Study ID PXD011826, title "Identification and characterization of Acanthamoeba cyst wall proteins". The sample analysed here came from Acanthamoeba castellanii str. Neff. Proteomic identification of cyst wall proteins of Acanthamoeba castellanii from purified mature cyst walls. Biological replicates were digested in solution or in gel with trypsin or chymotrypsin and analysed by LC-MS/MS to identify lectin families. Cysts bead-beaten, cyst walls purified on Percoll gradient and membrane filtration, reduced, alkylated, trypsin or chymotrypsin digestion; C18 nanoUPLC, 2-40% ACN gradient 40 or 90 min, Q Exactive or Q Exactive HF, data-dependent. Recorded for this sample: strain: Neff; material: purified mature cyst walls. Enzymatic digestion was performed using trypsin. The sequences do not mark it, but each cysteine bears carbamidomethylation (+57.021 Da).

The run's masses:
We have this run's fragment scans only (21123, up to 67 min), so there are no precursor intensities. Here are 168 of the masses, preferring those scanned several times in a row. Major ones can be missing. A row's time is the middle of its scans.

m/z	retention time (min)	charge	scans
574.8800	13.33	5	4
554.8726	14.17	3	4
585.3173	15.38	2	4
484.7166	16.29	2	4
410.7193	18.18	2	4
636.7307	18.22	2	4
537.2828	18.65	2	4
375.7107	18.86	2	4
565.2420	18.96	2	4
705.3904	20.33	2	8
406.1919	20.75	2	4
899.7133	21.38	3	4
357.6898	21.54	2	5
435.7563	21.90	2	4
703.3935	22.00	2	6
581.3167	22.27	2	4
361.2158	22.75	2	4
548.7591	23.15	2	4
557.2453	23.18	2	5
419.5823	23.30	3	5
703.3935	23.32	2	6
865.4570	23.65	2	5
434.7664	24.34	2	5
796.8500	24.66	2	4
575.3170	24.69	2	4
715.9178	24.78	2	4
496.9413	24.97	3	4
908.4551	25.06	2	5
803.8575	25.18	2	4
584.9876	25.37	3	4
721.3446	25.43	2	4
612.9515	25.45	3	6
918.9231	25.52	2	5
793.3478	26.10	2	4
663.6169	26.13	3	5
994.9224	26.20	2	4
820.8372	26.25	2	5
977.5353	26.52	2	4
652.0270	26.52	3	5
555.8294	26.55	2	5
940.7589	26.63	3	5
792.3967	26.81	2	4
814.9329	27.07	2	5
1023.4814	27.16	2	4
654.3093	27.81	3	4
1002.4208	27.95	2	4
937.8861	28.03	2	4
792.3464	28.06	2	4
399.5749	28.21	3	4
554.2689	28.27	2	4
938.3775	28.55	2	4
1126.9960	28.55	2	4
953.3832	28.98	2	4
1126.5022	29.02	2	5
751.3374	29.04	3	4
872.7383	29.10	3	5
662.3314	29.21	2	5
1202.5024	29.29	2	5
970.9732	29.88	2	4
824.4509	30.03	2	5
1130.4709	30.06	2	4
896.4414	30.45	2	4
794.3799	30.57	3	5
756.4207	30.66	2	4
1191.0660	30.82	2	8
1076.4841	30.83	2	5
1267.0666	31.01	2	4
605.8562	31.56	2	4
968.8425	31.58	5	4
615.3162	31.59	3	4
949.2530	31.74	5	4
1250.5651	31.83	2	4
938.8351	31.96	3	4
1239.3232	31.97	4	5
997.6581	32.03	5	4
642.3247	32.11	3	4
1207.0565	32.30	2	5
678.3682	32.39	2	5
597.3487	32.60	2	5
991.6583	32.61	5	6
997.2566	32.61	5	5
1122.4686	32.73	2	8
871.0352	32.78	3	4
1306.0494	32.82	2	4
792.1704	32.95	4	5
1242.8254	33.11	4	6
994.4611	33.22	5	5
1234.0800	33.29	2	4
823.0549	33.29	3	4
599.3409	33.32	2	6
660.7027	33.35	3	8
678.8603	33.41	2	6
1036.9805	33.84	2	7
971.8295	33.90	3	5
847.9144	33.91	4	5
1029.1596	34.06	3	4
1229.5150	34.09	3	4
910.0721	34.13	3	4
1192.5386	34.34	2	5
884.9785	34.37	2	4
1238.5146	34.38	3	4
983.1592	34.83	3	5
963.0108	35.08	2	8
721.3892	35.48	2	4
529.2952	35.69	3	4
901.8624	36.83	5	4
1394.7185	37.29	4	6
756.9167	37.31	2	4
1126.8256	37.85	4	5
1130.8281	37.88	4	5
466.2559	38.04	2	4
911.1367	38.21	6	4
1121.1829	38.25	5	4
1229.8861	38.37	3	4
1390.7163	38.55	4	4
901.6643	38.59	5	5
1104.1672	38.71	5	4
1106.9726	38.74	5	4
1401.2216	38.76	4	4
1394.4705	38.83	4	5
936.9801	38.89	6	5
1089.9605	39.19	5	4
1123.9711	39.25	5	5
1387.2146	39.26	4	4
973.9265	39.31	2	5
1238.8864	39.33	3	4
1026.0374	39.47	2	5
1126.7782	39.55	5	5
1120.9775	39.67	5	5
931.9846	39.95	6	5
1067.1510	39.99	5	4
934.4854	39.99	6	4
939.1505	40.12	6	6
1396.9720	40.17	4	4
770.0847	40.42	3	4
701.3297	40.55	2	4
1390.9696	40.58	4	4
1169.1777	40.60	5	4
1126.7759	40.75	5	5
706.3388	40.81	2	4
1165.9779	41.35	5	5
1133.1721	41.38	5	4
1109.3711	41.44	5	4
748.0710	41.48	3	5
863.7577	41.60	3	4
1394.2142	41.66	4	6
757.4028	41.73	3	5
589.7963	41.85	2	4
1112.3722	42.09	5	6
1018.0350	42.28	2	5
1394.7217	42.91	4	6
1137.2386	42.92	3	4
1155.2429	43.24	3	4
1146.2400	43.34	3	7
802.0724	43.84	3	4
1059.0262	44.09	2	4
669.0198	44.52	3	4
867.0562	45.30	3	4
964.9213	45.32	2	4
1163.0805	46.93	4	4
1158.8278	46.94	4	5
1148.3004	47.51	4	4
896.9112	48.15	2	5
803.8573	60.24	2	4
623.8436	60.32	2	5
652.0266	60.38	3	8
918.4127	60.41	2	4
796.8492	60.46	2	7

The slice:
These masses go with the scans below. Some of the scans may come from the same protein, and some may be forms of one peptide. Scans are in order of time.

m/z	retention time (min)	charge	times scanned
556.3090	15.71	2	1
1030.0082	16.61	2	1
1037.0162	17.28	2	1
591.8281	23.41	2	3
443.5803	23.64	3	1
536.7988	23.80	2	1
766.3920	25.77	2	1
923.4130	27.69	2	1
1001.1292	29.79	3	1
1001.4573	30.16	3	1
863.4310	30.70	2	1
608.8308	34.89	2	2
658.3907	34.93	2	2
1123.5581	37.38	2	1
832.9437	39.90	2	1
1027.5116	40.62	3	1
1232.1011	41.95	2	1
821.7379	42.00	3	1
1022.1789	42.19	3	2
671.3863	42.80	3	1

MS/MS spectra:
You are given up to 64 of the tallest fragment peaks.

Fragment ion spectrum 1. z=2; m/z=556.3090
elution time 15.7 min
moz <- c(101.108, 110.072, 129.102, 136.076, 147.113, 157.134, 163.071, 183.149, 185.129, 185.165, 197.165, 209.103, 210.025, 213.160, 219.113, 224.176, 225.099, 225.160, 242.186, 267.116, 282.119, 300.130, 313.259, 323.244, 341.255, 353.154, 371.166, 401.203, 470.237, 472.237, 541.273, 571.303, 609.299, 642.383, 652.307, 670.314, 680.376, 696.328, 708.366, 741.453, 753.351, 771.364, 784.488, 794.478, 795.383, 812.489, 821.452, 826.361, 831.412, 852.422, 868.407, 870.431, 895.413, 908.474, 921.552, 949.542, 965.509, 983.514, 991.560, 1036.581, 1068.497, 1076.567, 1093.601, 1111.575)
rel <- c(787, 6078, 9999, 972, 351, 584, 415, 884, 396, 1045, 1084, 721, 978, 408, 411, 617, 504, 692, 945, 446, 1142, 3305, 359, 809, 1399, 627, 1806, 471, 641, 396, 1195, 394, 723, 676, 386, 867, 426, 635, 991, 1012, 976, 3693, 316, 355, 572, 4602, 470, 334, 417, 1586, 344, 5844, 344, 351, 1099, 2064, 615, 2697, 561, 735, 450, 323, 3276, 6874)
Top hit: KLVTEAVAHSG
Probability: 99%
What each peak is:
  110.07 immonium H
  870.43 y9
  812.49 b8
  771.36 y8
  300.13 y3
  983.51 y10
  949.54 b9
  371.17 y4
  852.42 y9-H2O
  341.26 b3
  541.27 y6
  282.12 y3-H2O
  921.55 a9
  185.17 int. LV-CO
  741.45 b7
  753.35 y8-H2O
  242.19 b2
  670.31 y7
  323.24 b3-H2O
  101.11 a1
  1036.58 b10
  209.10 int. AH
  225.16 b2-NH3
  642.38 b6
  470.24 y5
  353.15 y4-H2O
  224.18 b2-H2O
  965.51 y10-H2O
  225.10 int. HS
  401.20 int. VTEA
  163.07 y2
  213.16 int. LV
  652.31 y7-H2O
  313.26 a3
  794.48 b8-H2O
  784.49 a8

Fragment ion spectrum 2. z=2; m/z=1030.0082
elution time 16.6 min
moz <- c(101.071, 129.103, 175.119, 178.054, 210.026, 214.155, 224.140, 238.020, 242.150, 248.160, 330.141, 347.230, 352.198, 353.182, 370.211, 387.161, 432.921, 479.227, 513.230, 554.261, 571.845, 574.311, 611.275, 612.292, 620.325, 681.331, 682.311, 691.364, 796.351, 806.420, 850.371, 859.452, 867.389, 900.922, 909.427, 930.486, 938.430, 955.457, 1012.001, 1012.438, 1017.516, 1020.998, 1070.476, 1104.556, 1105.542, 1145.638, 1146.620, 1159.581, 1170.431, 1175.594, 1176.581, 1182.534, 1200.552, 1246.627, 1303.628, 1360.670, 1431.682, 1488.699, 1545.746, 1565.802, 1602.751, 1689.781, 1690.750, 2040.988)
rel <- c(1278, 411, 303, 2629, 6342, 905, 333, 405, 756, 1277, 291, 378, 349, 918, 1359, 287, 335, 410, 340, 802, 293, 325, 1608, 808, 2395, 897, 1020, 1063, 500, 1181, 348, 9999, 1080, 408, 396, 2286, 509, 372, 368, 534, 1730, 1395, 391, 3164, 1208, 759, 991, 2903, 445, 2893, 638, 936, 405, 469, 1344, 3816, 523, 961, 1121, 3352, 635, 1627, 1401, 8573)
Top hit: QLQSGGGAGGAASSAPAASGEVTK
Probability: 99%
What each peak is:
  859.45 y9
  1360.67 y16
  1104.56 y12
  1175.59 y13
  620.33 y6
  930.49 y10
  1017.52 y11
  1689.78 y21
  611.28 b7-NH3
  1021.00 p-H2O++
  370.21 b3
  1303.63 y15
  101.07 a1
  248.16 y2
  1545.75 y19
  867.39 b11-NH3
  691.36 y7
  682.31 b8-NH3
  1488.70 y18
  1182.53 b15-H2O
  353.18 b3-NH3
  214.16 a2
  681.33 b8-H2O
  554.26 b6-NH3
  242.15 b2
  1602.75 y20
  1431.68 y17
  938.43 b12-NH3
  796.35 b10-NH3
  1246.63 y14
  129.10 y1-H2O
  900.92 y22-NH3++
  1200.55 b15
  909.43 y22++
  347.23 y3
  955.46 b12
  352.20 b3-H2O
  513.23 int. PAASGE
  224.14 b2-H2O
  330.14 int. QSGG

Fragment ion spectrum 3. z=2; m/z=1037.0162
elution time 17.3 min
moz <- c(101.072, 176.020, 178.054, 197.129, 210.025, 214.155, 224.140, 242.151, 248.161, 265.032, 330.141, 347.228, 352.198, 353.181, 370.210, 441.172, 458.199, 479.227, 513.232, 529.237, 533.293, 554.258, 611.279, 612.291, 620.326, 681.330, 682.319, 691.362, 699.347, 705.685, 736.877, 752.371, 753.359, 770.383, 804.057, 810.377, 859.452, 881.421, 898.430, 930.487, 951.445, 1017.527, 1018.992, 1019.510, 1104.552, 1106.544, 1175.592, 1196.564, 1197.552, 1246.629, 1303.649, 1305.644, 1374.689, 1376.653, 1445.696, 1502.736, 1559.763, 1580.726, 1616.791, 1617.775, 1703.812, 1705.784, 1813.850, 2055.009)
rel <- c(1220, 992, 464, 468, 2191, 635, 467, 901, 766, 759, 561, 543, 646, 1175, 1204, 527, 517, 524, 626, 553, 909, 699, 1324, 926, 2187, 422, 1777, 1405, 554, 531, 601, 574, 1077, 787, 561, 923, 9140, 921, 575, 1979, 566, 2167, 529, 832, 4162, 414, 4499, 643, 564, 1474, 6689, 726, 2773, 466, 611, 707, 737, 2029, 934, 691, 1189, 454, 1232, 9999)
Top hit: not identified

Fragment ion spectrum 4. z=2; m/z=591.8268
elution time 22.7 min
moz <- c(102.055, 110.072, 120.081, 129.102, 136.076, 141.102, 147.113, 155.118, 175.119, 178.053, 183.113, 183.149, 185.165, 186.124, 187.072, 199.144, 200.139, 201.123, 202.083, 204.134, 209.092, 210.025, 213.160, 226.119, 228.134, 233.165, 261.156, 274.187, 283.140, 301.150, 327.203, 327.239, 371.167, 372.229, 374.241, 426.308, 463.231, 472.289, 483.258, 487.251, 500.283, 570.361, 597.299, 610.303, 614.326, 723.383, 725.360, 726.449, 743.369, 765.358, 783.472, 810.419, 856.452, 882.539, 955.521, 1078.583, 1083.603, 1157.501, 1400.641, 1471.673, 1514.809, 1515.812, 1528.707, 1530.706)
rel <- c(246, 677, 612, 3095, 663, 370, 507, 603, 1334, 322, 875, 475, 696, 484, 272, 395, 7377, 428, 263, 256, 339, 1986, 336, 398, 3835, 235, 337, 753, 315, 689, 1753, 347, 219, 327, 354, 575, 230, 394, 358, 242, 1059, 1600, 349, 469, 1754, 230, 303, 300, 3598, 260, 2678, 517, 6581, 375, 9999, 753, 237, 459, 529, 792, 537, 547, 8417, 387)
Top hit: NIVIENPEVR
Probability: 99%
What each peak is:
  955.52 y8
  200.14 a2
  856.45 y7
  228.13 b2
  743.37 y6
  614.33 y5
  327.20 b3
  175.12 y1
  500.28 y4
  274.19 y2
  185.17 int. IV-CO
  483.26 y4-NH3
  597.30 y5-NH3
  213.16 int. IV
  725.36 y6-H2O
  102.06 immonium E
Further peaks fit a co-eluting peptide: ADGQSLFMQGK, charge 2, m/z 591.28; its peaks: y1 147.11, b2 187.07, y2 204.13, y4 463.23, y5 610.30, y6 723.38, y7 810.42

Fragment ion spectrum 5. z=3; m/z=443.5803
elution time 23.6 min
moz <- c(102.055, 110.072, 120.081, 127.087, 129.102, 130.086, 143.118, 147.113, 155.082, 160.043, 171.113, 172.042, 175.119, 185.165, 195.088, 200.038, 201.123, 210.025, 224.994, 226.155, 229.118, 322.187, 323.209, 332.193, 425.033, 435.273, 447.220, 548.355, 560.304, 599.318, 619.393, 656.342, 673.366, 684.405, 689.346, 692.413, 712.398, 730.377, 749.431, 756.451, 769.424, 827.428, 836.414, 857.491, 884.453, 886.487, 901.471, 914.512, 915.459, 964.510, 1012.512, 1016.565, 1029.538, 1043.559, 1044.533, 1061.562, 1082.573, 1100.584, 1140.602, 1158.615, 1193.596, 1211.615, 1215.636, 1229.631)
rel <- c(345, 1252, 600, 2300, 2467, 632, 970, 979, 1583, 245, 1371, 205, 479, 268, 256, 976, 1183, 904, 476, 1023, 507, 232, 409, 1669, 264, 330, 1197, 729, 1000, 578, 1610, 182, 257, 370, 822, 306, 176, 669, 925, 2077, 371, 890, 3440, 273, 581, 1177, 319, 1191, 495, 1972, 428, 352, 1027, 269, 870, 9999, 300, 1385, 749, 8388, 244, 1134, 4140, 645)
Top hit: LGPPKFELDGQK
Probability: 99%
What each peak is:
  1061.56 y9
  1158.62 y10
  1215.64 y11
  836.41 y7
  129.10 y1-H2O
  127.09 int. GP-CO
  964.51 y8
  332.19 y3
  155.08 int. GP
  171.11 b2
  447.22 y4
  201.12 int. LD-CO
  226.16 int. PK
  560.30 y5
  147.11 y1
  143.12 a2
  1044.53 y9-NH3
  689.35 y6
  1140.60 y10-H2O
  730.38 int. PKFELD
  130.09 y1-NH3
  120.08 immonium F
  599.32 y11-H2O++
  229.12 int. LD
  323.21 int. PPK
  769.42 b7
  102.06 immonium E
  1043.56 y9-H2O
  712.40 int. PPKFEL

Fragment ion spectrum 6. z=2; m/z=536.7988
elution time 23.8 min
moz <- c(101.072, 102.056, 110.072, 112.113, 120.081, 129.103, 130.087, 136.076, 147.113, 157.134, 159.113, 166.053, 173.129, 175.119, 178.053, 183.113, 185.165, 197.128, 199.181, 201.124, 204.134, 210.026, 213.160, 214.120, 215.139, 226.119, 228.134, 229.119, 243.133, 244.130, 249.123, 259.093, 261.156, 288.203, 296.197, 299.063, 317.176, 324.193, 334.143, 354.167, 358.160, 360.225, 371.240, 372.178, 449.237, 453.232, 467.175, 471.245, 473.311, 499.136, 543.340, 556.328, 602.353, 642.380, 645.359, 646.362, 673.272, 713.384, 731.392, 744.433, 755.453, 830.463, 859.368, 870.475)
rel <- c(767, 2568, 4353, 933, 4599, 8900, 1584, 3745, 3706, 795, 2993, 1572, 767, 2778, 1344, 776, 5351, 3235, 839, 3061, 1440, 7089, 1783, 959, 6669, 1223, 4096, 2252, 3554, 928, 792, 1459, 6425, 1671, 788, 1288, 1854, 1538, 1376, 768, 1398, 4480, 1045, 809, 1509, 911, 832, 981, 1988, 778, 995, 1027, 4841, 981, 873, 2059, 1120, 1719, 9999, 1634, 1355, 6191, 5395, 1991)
Top hit: ELVEEIVNK
Probability: 99%
What each peak is:
  731.39 y6
  129.10 y1-H2O
  215.14 a2
  261.16 y2
  830.46 y7
  602.35 y5
  360.23 y3
  147.11 y1
  243.13 b2
  102.06 a1
  473.31 y4
  130.09 y1-NH3
  324.19 b3-H2O
  358.16 int. VEE
  471.25 b4
  244.13 y2-NH3
  453.23 b4-H2O
  372.18 int. EEI
  354.17 int. EEI-H2O

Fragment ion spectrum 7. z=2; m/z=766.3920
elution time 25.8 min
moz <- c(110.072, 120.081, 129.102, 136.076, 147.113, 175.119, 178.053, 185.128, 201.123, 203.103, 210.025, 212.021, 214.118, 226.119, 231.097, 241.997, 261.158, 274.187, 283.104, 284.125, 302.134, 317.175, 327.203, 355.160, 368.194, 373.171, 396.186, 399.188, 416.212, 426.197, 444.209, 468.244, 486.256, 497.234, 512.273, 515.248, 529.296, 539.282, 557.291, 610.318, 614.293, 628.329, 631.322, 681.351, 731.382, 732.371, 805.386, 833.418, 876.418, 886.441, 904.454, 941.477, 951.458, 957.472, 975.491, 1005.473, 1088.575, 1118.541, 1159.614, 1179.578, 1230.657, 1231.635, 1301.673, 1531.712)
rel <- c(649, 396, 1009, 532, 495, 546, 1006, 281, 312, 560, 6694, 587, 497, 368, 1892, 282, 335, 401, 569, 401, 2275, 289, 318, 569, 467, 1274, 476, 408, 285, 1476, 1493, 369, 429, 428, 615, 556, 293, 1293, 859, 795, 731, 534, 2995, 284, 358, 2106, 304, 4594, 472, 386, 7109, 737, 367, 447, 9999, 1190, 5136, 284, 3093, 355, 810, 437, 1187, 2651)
Top hit: unknown

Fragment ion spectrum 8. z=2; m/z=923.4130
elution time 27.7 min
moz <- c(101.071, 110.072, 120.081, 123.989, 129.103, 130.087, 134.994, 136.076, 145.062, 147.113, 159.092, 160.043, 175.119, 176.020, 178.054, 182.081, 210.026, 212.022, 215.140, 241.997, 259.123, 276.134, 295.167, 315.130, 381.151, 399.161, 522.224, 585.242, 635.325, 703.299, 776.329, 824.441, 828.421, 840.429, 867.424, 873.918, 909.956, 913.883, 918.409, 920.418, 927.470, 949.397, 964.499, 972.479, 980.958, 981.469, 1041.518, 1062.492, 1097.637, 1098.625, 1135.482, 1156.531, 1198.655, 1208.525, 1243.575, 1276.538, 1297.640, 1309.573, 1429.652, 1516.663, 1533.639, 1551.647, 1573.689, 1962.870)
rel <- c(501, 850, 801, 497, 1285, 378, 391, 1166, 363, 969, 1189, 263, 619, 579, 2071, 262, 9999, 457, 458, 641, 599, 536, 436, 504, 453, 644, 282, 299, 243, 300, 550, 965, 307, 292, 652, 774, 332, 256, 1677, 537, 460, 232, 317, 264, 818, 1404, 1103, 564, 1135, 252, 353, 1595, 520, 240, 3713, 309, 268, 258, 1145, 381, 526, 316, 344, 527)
Top hit: SGAGGSWSDNSNRFQIY
Probability: 99%
What each peak is:
  1243.58 y10
  1156.53 y9
  159.09 immonium W
  136.08 immonium Y
  1429.65 y11
  1041.52 y8
  120.08 immonium F
  399.16 b6-H2O
  776.33 b15++
  1533.64 b15-H2O
  101.07 immonium Q
  927.47 y7
  295.17 y2
  1516.66 y12
  145.06 b2
  1573.69 y13
  1551.65 b15
  1276.54 b13
  703.30 b14-H2O++
  585.24 b7-H2O
  840.43 y6
  182.08 y1

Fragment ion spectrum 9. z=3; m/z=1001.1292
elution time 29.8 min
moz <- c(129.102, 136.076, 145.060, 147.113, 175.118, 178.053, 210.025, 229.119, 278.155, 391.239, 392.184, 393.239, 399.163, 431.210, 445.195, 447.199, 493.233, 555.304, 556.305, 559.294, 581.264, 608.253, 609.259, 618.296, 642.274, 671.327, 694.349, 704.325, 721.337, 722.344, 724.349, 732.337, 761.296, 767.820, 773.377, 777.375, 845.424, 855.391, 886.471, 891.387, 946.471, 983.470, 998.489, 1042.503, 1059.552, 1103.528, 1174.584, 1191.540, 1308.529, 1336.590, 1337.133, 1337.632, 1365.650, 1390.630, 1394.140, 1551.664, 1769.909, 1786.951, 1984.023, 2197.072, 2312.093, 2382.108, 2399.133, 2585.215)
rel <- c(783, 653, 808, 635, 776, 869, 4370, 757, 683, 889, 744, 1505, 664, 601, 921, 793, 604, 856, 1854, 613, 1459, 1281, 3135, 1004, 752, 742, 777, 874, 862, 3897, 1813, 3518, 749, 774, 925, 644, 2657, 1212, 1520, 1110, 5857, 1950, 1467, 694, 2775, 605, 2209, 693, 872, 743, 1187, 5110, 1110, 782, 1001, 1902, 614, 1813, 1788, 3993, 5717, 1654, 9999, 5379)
Relative to scan 8, this peptide measures about 1155.55 Da heavier. Recurring here: that scan's b2 and b15. Moved by the same mass: that scan's y1 to 1337.63 (y12 here), y8 to 2197.07 (y19 here), y9 to 2312.09 (y20 here), y10 to 2399.13 (y21 here), y11 to 2585.22 (y22 here).
Top hit: SGAGGSWSDNSNRFQIYDITLNNNGASR
Probability: 99%
What each peak is:
  2399.13 y21
  946.47 y9
  2312.09 y20
  2585.22 y22
  1337.63 y12
  2197.07 y19
  732.34 y7
  1059.55 y10
  845.42 y8
  1174.58 y11
  1551.66 b15
  2382.11 y21-NH3
  998.49 y17++
  618.30 y6
  145.06 b2
  175.12 y1
  767.82 b15-NH3++
  229.12 int. DI
  392.18 int. IYD
  1191.54 y21-NH3++
  399.16 b6-H2O
  136.08 immonium Y

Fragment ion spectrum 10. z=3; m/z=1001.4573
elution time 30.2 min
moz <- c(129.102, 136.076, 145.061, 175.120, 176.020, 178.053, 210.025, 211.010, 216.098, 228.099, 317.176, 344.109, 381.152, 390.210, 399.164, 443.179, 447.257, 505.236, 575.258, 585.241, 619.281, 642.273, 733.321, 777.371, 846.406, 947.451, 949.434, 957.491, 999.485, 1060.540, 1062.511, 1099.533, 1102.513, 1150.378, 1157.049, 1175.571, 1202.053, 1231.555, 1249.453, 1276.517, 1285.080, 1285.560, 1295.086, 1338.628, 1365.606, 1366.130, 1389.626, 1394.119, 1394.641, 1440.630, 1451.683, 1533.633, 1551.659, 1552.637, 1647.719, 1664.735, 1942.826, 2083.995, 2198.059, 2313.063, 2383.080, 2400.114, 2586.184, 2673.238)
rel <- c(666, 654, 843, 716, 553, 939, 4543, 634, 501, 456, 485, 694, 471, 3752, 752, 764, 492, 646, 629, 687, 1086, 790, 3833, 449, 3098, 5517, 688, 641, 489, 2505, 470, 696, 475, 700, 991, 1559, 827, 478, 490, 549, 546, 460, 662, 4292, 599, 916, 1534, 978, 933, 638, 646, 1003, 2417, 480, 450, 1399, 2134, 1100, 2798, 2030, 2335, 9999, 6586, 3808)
Against scan 9, this peptide measures about 0.98 Da heavier. The peaks in common include that scan's b2, b15 and y1. Shifted by that mass: scan 9's y6 to 619.28, y7 to 733.32, y8 to 846.41, y9 to 947.45, y10 to 1060.54.
Top hit: SGAGGSWSDNSNRFQIYDITLNNN(+0.98)GASR
Probability: 99%
What each peak is:
  2400.11 y21
  2586.18 y22
  947.45 y9
  1338.63 y12
  733.32 y7
  2673.24 y23
  390.21 y4
  846.41 y8
  2198.06 y19
  1060.54 y10
  1551.66 b15
  2383.08 y21-NH3
  1942.83 b18
  2313.06 y20
  1175.57 y11
  1664.74 b16
  2084.00 y18
  619.28 y6
  1533.63 b15-H2O
  1157.05 y20++
  1394.12 y25++
  145.06 b2
  399.16 b6-H2O
  175.12 y1
  1099.53 y19++
  585.24 b7-H2O
  136.08 immonium Y
  505.24 y5
  1276.52 b13
  1285.08 y22-NH3++
  216.10 b3
  1647.72 b16-NH3

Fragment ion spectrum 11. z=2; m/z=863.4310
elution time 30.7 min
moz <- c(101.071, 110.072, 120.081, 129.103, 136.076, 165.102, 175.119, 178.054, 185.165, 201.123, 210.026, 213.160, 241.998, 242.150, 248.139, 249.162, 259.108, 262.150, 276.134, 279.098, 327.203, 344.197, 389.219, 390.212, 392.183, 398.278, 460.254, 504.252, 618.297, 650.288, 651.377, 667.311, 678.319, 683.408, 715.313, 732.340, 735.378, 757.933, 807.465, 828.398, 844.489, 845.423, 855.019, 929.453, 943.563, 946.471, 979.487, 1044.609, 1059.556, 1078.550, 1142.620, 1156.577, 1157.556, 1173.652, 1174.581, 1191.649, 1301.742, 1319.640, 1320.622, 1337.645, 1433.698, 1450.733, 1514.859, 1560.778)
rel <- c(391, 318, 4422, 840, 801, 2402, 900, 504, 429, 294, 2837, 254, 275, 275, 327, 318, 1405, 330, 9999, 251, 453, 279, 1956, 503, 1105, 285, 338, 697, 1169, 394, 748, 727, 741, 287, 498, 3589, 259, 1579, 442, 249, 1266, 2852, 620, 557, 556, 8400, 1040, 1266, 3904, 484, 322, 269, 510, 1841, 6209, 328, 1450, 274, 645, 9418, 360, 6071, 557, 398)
Compared with scan 9, the neutral mass is about 1275.52 Da lighter. Shared peaks include scan 9's y1, y6, y7, y8, y9, y10, y11 and y12.
Top hit: FQIYDITLNNNGASR
Probability: 99%
What each peak is:
  276.13 b2
  1337.65 y12
  946.47 y9
  1174.58 y11
  1450.73 y13
  120.08 immonium F
  1059.56 y10
  732.34 y7
  845.42 y8
  389.22 b3
  259.11 b2-NH3
  618.30 y6
  392.18 int. IYD
  175.12 y1
  136.08 immonium Y
  667.31 b5
  504.25 y5
  1320.62 y12-NH3
  929.45 y9-NH3
  1157.56 y11-NH3
  390.21 y4
  715.31 y7-NH3
  1560.78 y14-H2O
  650.29 b5-NH3
  101.07 immonium Q
  1433.70 y13-NH3
  262.15 y2
  248.14 a2
  242.15 int. QI
  1319.64 b11-NH3
  1156.58 y11-H2O
  279.10 int. YD
  828.40 y8-NH3

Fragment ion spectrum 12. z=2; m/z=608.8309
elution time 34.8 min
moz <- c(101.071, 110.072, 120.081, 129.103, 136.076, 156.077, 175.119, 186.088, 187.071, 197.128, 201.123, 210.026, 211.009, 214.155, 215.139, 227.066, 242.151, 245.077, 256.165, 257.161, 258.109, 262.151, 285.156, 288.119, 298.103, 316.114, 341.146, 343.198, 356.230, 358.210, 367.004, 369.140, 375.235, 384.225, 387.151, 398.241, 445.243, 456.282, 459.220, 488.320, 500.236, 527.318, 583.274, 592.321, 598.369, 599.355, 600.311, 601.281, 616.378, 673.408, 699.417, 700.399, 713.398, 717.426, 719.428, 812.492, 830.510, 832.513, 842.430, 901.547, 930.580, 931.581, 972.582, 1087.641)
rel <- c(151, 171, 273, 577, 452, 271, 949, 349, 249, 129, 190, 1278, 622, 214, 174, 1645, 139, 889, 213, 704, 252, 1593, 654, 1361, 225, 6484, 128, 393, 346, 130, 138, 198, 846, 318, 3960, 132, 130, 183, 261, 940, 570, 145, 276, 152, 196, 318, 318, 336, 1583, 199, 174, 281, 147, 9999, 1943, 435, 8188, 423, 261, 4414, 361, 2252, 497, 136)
Top hit: (+42.01)-SDAAITQLLSR
Probability: 99%
What each peak is:
  717.43 y6
  830.51 y7
  316.11 b3
  901.55 y8
  387.15 b4
  227.07 b2-H2O
  262.15 y2
  616.38 y5
  288.12 a3
  175.12 y1
  488.32 y4
  245.08 b2
  375.24 y3
  500.24 b5
  972.58 y9
  812.49 y7-H2O
  343.20 int. ITQ
  601.28 b6
  599.36 y5-NH3
  700.40 y6-NH3
  583.27 b6-H2O
  842.43 b8
  258.11 int. DAA
  187.07 int. DA
  298.10 b3-H2O
  214.16 int. QL-CO
  256.17 int. AAI
  369.14 b4-H2O
  598.37 y5-H2O
  201.12 int. LS
  456.28 int. ITQL
  215.14 int. IT
  699.42 y6-H2O
  101.07 immonium Q
  242.15 int. QL
  358.21 y3-NH3
  197.13 int. IT-H2O

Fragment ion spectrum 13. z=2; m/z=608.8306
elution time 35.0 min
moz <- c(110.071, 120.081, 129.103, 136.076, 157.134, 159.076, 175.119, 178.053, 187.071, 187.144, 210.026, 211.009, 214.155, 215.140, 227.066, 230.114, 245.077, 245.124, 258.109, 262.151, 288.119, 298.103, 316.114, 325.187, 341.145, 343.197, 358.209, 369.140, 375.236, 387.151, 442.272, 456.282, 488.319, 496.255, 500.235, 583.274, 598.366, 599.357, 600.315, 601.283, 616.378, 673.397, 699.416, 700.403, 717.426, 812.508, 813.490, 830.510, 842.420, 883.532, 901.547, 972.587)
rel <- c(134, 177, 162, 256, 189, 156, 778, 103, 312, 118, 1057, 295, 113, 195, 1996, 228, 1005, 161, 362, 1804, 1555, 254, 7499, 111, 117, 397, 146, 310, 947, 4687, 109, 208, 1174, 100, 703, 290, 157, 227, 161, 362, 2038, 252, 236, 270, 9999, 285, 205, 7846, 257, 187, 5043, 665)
The same precursor as scan 12 and at about the same time. Shared peaks include that scan's y2, y3, y4, y5, y6, y7, y8 and y9.
Top hit: (+42.01)-SDAAITQLLSR
Probability: 99%
What each peak is:
  717.43 y6
  830.51 y7
  316.11 b3
  901.55 y8
  387.15 b4
  616.38 y5
  227.07 b2-H2O
  262.15 y2
  288.12 a3
  488.32 y4
  245.08 b2
  375.24 y3
  175.12 y1
  500.24 b5
  972.59 y9
  343.20 int. ITQ
  258.11 int. DAA
  601.28 b6
  187.07 int. DA
  369.14 b4-H2O
  583.27 b6-H2O
  700.40 y6-NH3
  842.42 b8
  298.10 b3-H2O
  699.42 y6-H2O
  230.11 int. TQ
  599.36 y5-NH3
  456.28 int. ITQL
  813.49 y7-NH3
  215.14 int. IT
  883.53 y8-H2O
  600.32 p-NH3++
  245.12 y2-NH3
  598.37 y5-H2O
  159.08 int. DA-CO
  358.21 y3-NH3
  187.14 int. IT-CO
  325.19 int. ITQ-H2O
  442.27 y8-H2O++

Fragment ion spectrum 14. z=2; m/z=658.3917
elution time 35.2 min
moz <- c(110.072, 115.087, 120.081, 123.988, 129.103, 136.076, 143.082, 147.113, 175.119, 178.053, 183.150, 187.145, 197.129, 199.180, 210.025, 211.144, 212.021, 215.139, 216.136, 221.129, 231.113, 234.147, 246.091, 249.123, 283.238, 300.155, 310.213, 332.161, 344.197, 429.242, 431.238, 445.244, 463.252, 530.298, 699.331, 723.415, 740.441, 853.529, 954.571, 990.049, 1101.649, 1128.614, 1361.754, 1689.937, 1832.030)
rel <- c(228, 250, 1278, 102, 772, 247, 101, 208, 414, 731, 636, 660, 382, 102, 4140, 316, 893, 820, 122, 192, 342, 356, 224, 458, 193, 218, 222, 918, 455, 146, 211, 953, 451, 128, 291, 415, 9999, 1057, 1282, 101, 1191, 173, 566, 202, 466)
Top hit: ITFTLPLVNAAR
Probability: 99%
What each peak is:
  740.44 y7
  954.57 y9
  120.08 immonium F
  1101.65 y10
  853.53 y8
  445.24 b4-H2O
  215.14 b2
  187.15 a2
  183.15 int. LP-CO
  249.12 int. TF
  344.20 b3-H2O
  463.25 b4
  723.42 y7-NH3
  175.12 y1
  197.13 b2-H2O
  231.11 int. TF-H2O
  211.14 int. LP
  115.09 int. AA-CO
  310.21 int. PLV
  431.24 y4
  221.13 int. TF-CO
  530.30 y5
  143.08 int. AA

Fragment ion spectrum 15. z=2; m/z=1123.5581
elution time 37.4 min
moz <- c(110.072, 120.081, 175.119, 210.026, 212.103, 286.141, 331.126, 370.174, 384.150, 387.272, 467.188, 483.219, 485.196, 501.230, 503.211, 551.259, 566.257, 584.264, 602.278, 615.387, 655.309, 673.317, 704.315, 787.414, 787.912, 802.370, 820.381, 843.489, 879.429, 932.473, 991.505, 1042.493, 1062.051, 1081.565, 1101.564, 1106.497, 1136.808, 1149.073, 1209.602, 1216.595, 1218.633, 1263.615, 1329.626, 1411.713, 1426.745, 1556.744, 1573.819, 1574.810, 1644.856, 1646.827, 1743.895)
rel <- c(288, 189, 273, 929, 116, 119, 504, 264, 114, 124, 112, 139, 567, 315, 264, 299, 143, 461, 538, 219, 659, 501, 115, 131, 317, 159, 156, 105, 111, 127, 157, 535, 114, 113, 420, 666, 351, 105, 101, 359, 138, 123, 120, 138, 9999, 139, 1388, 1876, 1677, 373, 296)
Top hit: TASGADVAFPLDEEVEEVVIR
Probability: 99%
What each peak is:
  1426.75 y12
  1574.81 y13 13C
  1644.86 y14
  1573.82 y13
  655.31 b8-H2O
  485.20 b6-H2O
  602.28 b7
  331.13 int. SGAD
  673.32 b8
  584.26 b7-H2O
  1101.56 y9
  1216.60 y10
  1743.90 y15
  175.12 y1
  370.17 b5-H2O
  503.21 b6
  615.39 y5
  120.08 immonium F
  802.37 b9-H2O
  820.38 b9
  787.41 y13++
  387.27 y3
  286.14 int. ADV
  843.49 y7

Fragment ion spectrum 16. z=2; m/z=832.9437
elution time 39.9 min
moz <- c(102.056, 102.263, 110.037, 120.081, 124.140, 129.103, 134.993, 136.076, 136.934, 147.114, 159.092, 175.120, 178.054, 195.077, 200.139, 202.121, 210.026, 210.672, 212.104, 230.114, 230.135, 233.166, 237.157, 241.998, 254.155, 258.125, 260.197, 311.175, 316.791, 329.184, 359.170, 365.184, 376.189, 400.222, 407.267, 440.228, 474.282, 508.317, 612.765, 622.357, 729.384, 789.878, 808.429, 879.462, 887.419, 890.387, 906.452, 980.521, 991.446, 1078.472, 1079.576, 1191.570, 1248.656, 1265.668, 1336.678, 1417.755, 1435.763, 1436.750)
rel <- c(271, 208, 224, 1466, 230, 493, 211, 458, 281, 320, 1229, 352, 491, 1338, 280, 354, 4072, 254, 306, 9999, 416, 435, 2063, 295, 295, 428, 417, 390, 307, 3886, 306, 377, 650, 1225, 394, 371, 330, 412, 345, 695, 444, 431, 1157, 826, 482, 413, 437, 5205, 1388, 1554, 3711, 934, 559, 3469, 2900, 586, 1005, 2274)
Top hit: TQVAWVTAWNTFLK
Probability: 99%
What each peak is:
  230.11 b2
  980.52 y8
  329.18 b3
  1079.58 y9
  1265.67 y10
  1336.68 y11
  120.08 immonium F
  159.09 immonium W
  400.22 b4
  808.43 y6
  1435.76 y12
  879.46 y7
  622.36 y5
  1417.76 y12-H2O
  1248.66 y10-NH3
  129.10 y1-H2O
  258.13 int. AW
  260.20 y2
  508.32 y4
  407.27 y3
  311.18 b3-H2O
  202.12 a2
  147.11 y1
  212.10 b2-H2O
  359.17 int. TAW

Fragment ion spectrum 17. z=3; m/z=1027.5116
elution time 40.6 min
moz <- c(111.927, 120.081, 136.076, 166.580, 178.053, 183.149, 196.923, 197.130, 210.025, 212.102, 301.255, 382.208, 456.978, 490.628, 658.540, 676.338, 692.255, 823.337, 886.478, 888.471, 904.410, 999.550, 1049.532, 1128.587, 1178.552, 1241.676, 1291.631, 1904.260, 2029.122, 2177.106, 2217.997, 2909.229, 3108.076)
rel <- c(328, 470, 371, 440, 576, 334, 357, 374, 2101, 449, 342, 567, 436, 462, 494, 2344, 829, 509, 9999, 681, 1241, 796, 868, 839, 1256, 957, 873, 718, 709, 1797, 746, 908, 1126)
Top hit: SDEM(+15.99)NVVLPGLNPNDDIIEIPIPEQFR
Probability: 90%
What each peak is:
  886.48 y7
  676.34 y5
  2177.11 y19
  904.41 b8
  1241.68 y10
  1128.59 y9
  692.26 b6
  999.55 y8
  382.21 int. PGLN
  120.08 immonium F
  212.10 int. NP

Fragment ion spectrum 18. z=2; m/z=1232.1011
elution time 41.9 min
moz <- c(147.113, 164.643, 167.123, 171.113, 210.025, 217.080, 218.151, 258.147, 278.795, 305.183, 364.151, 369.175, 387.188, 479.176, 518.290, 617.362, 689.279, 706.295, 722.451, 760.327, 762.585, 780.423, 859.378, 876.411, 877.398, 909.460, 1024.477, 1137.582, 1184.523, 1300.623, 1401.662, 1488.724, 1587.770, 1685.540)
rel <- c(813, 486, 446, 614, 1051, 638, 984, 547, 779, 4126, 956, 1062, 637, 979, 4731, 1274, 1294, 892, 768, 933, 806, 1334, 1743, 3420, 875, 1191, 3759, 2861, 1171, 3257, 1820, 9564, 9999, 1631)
Top hit: AVSEFDNLVSTYIDEYVNVSAK
Probability: 99%
What each peak is:
  1587.77 y14
  1488.72 y13
  518.29 y5
  305.18 y3
  1024.48 y9
  876.41 b8
  1300.62 y11
  1137.58 y10
  859.38 b8-NH3
  780.42 y7
  617.36 y6
  909.46 y8
  369.18 b4-H2O
  218.15 y2
  479.18 int. SEFD
  364.15 int. SEF
  147.11 y1
  217.08 int. SE
  387.19 b4
  171.11 b2
  258.15 b3

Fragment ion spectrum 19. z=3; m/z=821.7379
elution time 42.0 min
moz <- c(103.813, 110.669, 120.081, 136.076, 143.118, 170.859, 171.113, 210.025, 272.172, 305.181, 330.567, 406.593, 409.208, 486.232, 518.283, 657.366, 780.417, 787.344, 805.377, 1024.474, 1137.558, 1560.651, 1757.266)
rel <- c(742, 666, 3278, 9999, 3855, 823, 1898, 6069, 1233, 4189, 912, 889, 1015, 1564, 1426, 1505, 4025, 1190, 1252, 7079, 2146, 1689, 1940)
The same neutral mass as scan 18, in a different charge state and at about the same time. Recurring here: that scan's b2, y3, y5, y7, y9 and y10.
Top hit: AVSEFDNLVSTYIDEYVNVSAK
Probability: 90%
What each peak is:
  136.08 immonium Y
  1024.47 y9
  305.18 y3
  780.42 y7
  143.12 a2
  120.08 immonium F
  1137.56 y10
  171.11 b2
  518.28 y5

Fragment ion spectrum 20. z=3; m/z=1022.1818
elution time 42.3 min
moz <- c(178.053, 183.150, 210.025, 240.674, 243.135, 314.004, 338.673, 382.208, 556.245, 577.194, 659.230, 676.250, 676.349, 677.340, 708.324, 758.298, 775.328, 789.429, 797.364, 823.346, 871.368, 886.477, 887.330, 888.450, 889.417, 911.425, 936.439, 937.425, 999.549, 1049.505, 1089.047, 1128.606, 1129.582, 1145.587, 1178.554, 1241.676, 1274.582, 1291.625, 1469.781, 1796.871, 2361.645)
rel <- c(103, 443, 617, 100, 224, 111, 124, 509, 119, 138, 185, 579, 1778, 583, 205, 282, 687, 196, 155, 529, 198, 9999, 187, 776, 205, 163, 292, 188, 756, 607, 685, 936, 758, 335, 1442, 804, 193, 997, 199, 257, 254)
Relative to scan 17, this peptide measures about 15.99 Da lighter. Recurring here: scan 17's y5, y7, y8, y9 and y10. Shifted by that mass: scan 17's b6 to 676.25.
Top hit: SDEMNVVLPGLNPNDDIIEIPIPEQFR
Probability: 90%
What each peak is:
  886.48 y7
  676.35 y5
  1128.61 y9
  1241.68 y10
  999.55 y8
  775.33 b7
  1089.05 y19++
  676.25 b6
  382.21 int. PGLN
  1145.59 y20++
  758.30 b7-NH3
  243.14 int. IE
  1469.78 y12
  789.43 y6
  659.23 b6-NH3
  577.19 b5
  338.67 y5++

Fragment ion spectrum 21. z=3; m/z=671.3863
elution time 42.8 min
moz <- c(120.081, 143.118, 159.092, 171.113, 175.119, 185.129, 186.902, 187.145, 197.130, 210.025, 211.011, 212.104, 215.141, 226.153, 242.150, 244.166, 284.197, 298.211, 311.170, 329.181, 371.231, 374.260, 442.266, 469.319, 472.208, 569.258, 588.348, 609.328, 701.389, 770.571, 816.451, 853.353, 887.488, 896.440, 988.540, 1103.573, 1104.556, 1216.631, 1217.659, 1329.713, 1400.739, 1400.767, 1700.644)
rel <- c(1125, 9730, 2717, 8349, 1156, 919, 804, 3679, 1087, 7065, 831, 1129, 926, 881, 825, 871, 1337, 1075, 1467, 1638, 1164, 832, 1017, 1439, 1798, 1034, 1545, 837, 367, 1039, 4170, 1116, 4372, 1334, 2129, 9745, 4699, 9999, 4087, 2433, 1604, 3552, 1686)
Top hit: GLASAVIALIDTAEVGDLKR
Probability: 99%
What each peak is:
  1216.63 y11
  1103.57 y10
  143.12 a2
  171.11 b2
  887.49 y8
  816.45 y7
  1400.77 y13
  1329.71 y12
  988.54 y9
  329.18 b4
  588.35 y5
  311.17 b4-H2O
  284.20 int. AVI
  175.12 y1
  298.21 int. IAL
  185.13 int. LA
  242.15 b3

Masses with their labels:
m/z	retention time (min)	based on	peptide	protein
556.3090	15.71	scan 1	KLVTEAVAHSG	Adenylyl cyclase-associated protein (L8HMG4)
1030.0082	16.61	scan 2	QLQSGGGAGGAASSAPAASGEVTK	Adenylyl cyclase-associated protein (L8HMG4)
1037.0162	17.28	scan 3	unassigned	-
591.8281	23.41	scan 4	NIVIENPEVR	Adenylyl cyclase-associated protein (L8HMG4)
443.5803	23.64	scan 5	LGPPKFELDGQK	Adenylyl cyclase-associated protein (L8HMG4)
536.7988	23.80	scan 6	ELVEEIVNK	KH domain containing protein (L8H1A6)
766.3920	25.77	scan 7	unassigned	-
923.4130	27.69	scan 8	SGAGGSWSDNSNRFQIY	Carbohydrate binding domain cbm49 protein (L8GSU2)
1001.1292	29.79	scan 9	SGAGGSWSDNSNRFQIYDITLNNNGASR	Carbohydrate binding domain cbm49 protein (L8GSU2)
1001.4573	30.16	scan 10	SGAGGSWSDNSNRFQIYDITLNNN(+0.98)GASR	Carbohydrate binding domain cbm49 protein (L8GSU2)
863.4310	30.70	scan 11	FQIYDITLNNNGASR	Carbohydrate binding domain cbm49 protein (L8GSU2)
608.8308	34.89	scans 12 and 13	(+42.01)-SDAAITQLLSR	Adenylyl cyclase-associated protein (L8HMG4)
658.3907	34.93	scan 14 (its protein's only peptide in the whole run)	ITFTLPLVNAAR	6-phosphogluconolactonase (L8HIP4) (rests on one peptide)
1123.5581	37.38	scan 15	TASGADVAFPLDEEVEEVVIR	KH domain containing protein (L8H1A6)
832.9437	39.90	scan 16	TQVAWVTAWNTFLK	Adenylyl cyclase-associated protein (L8HMG4)
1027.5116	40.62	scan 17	SDEM(+15.99)NVVLPGLNPNDDIIEIPIPEQFR	Adenylyl cyclase-associated protein (L8HMG4)
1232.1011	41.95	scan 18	AVSEFDNLVSTYIDEYVNVSAK	Adenylyl cyclase-associated protein (L8HMG4)
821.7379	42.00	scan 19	AVSEFDNLVSTYIDEYVNVSAK	Adenylyl cyclase-associated protein (L8HMG4)
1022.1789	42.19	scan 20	SDEMNVVLPGLNPNDDIIEIPIPEQFR	Adenylyl cyclase-associated protein (L8HMG4)
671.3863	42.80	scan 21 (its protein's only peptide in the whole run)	GLASAVIALIDTAEVGDLKR	Uncharacterized protein (L8GRV7) (rests on one peptide)

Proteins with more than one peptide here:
- Scans 1, 2, 4, 5, 12, 13, 16, 17, 18, 19 and 20: 8 peptides of Adenylyl cyclase-associated protein (ACA1_296920, L8HMG4). These scans cover residues 2-12, 26-71, 189-202, 326-337, 348-357, 443-469 and 476-486 of its 486 residues.
- Scans 6 and 15: 2 peptides of KH domain containing protein (ACA1_234600, L8H1A6). These scans cover residues 157-177 and 188-196 of its 369 residues.
- Scans 8, 9, 10 and 11: 3 peptides of Carbohydrate binding domain cbm49 protein (ACA1_377670, L8GSU2). These scans cover residues 181-208 of its 280 residues.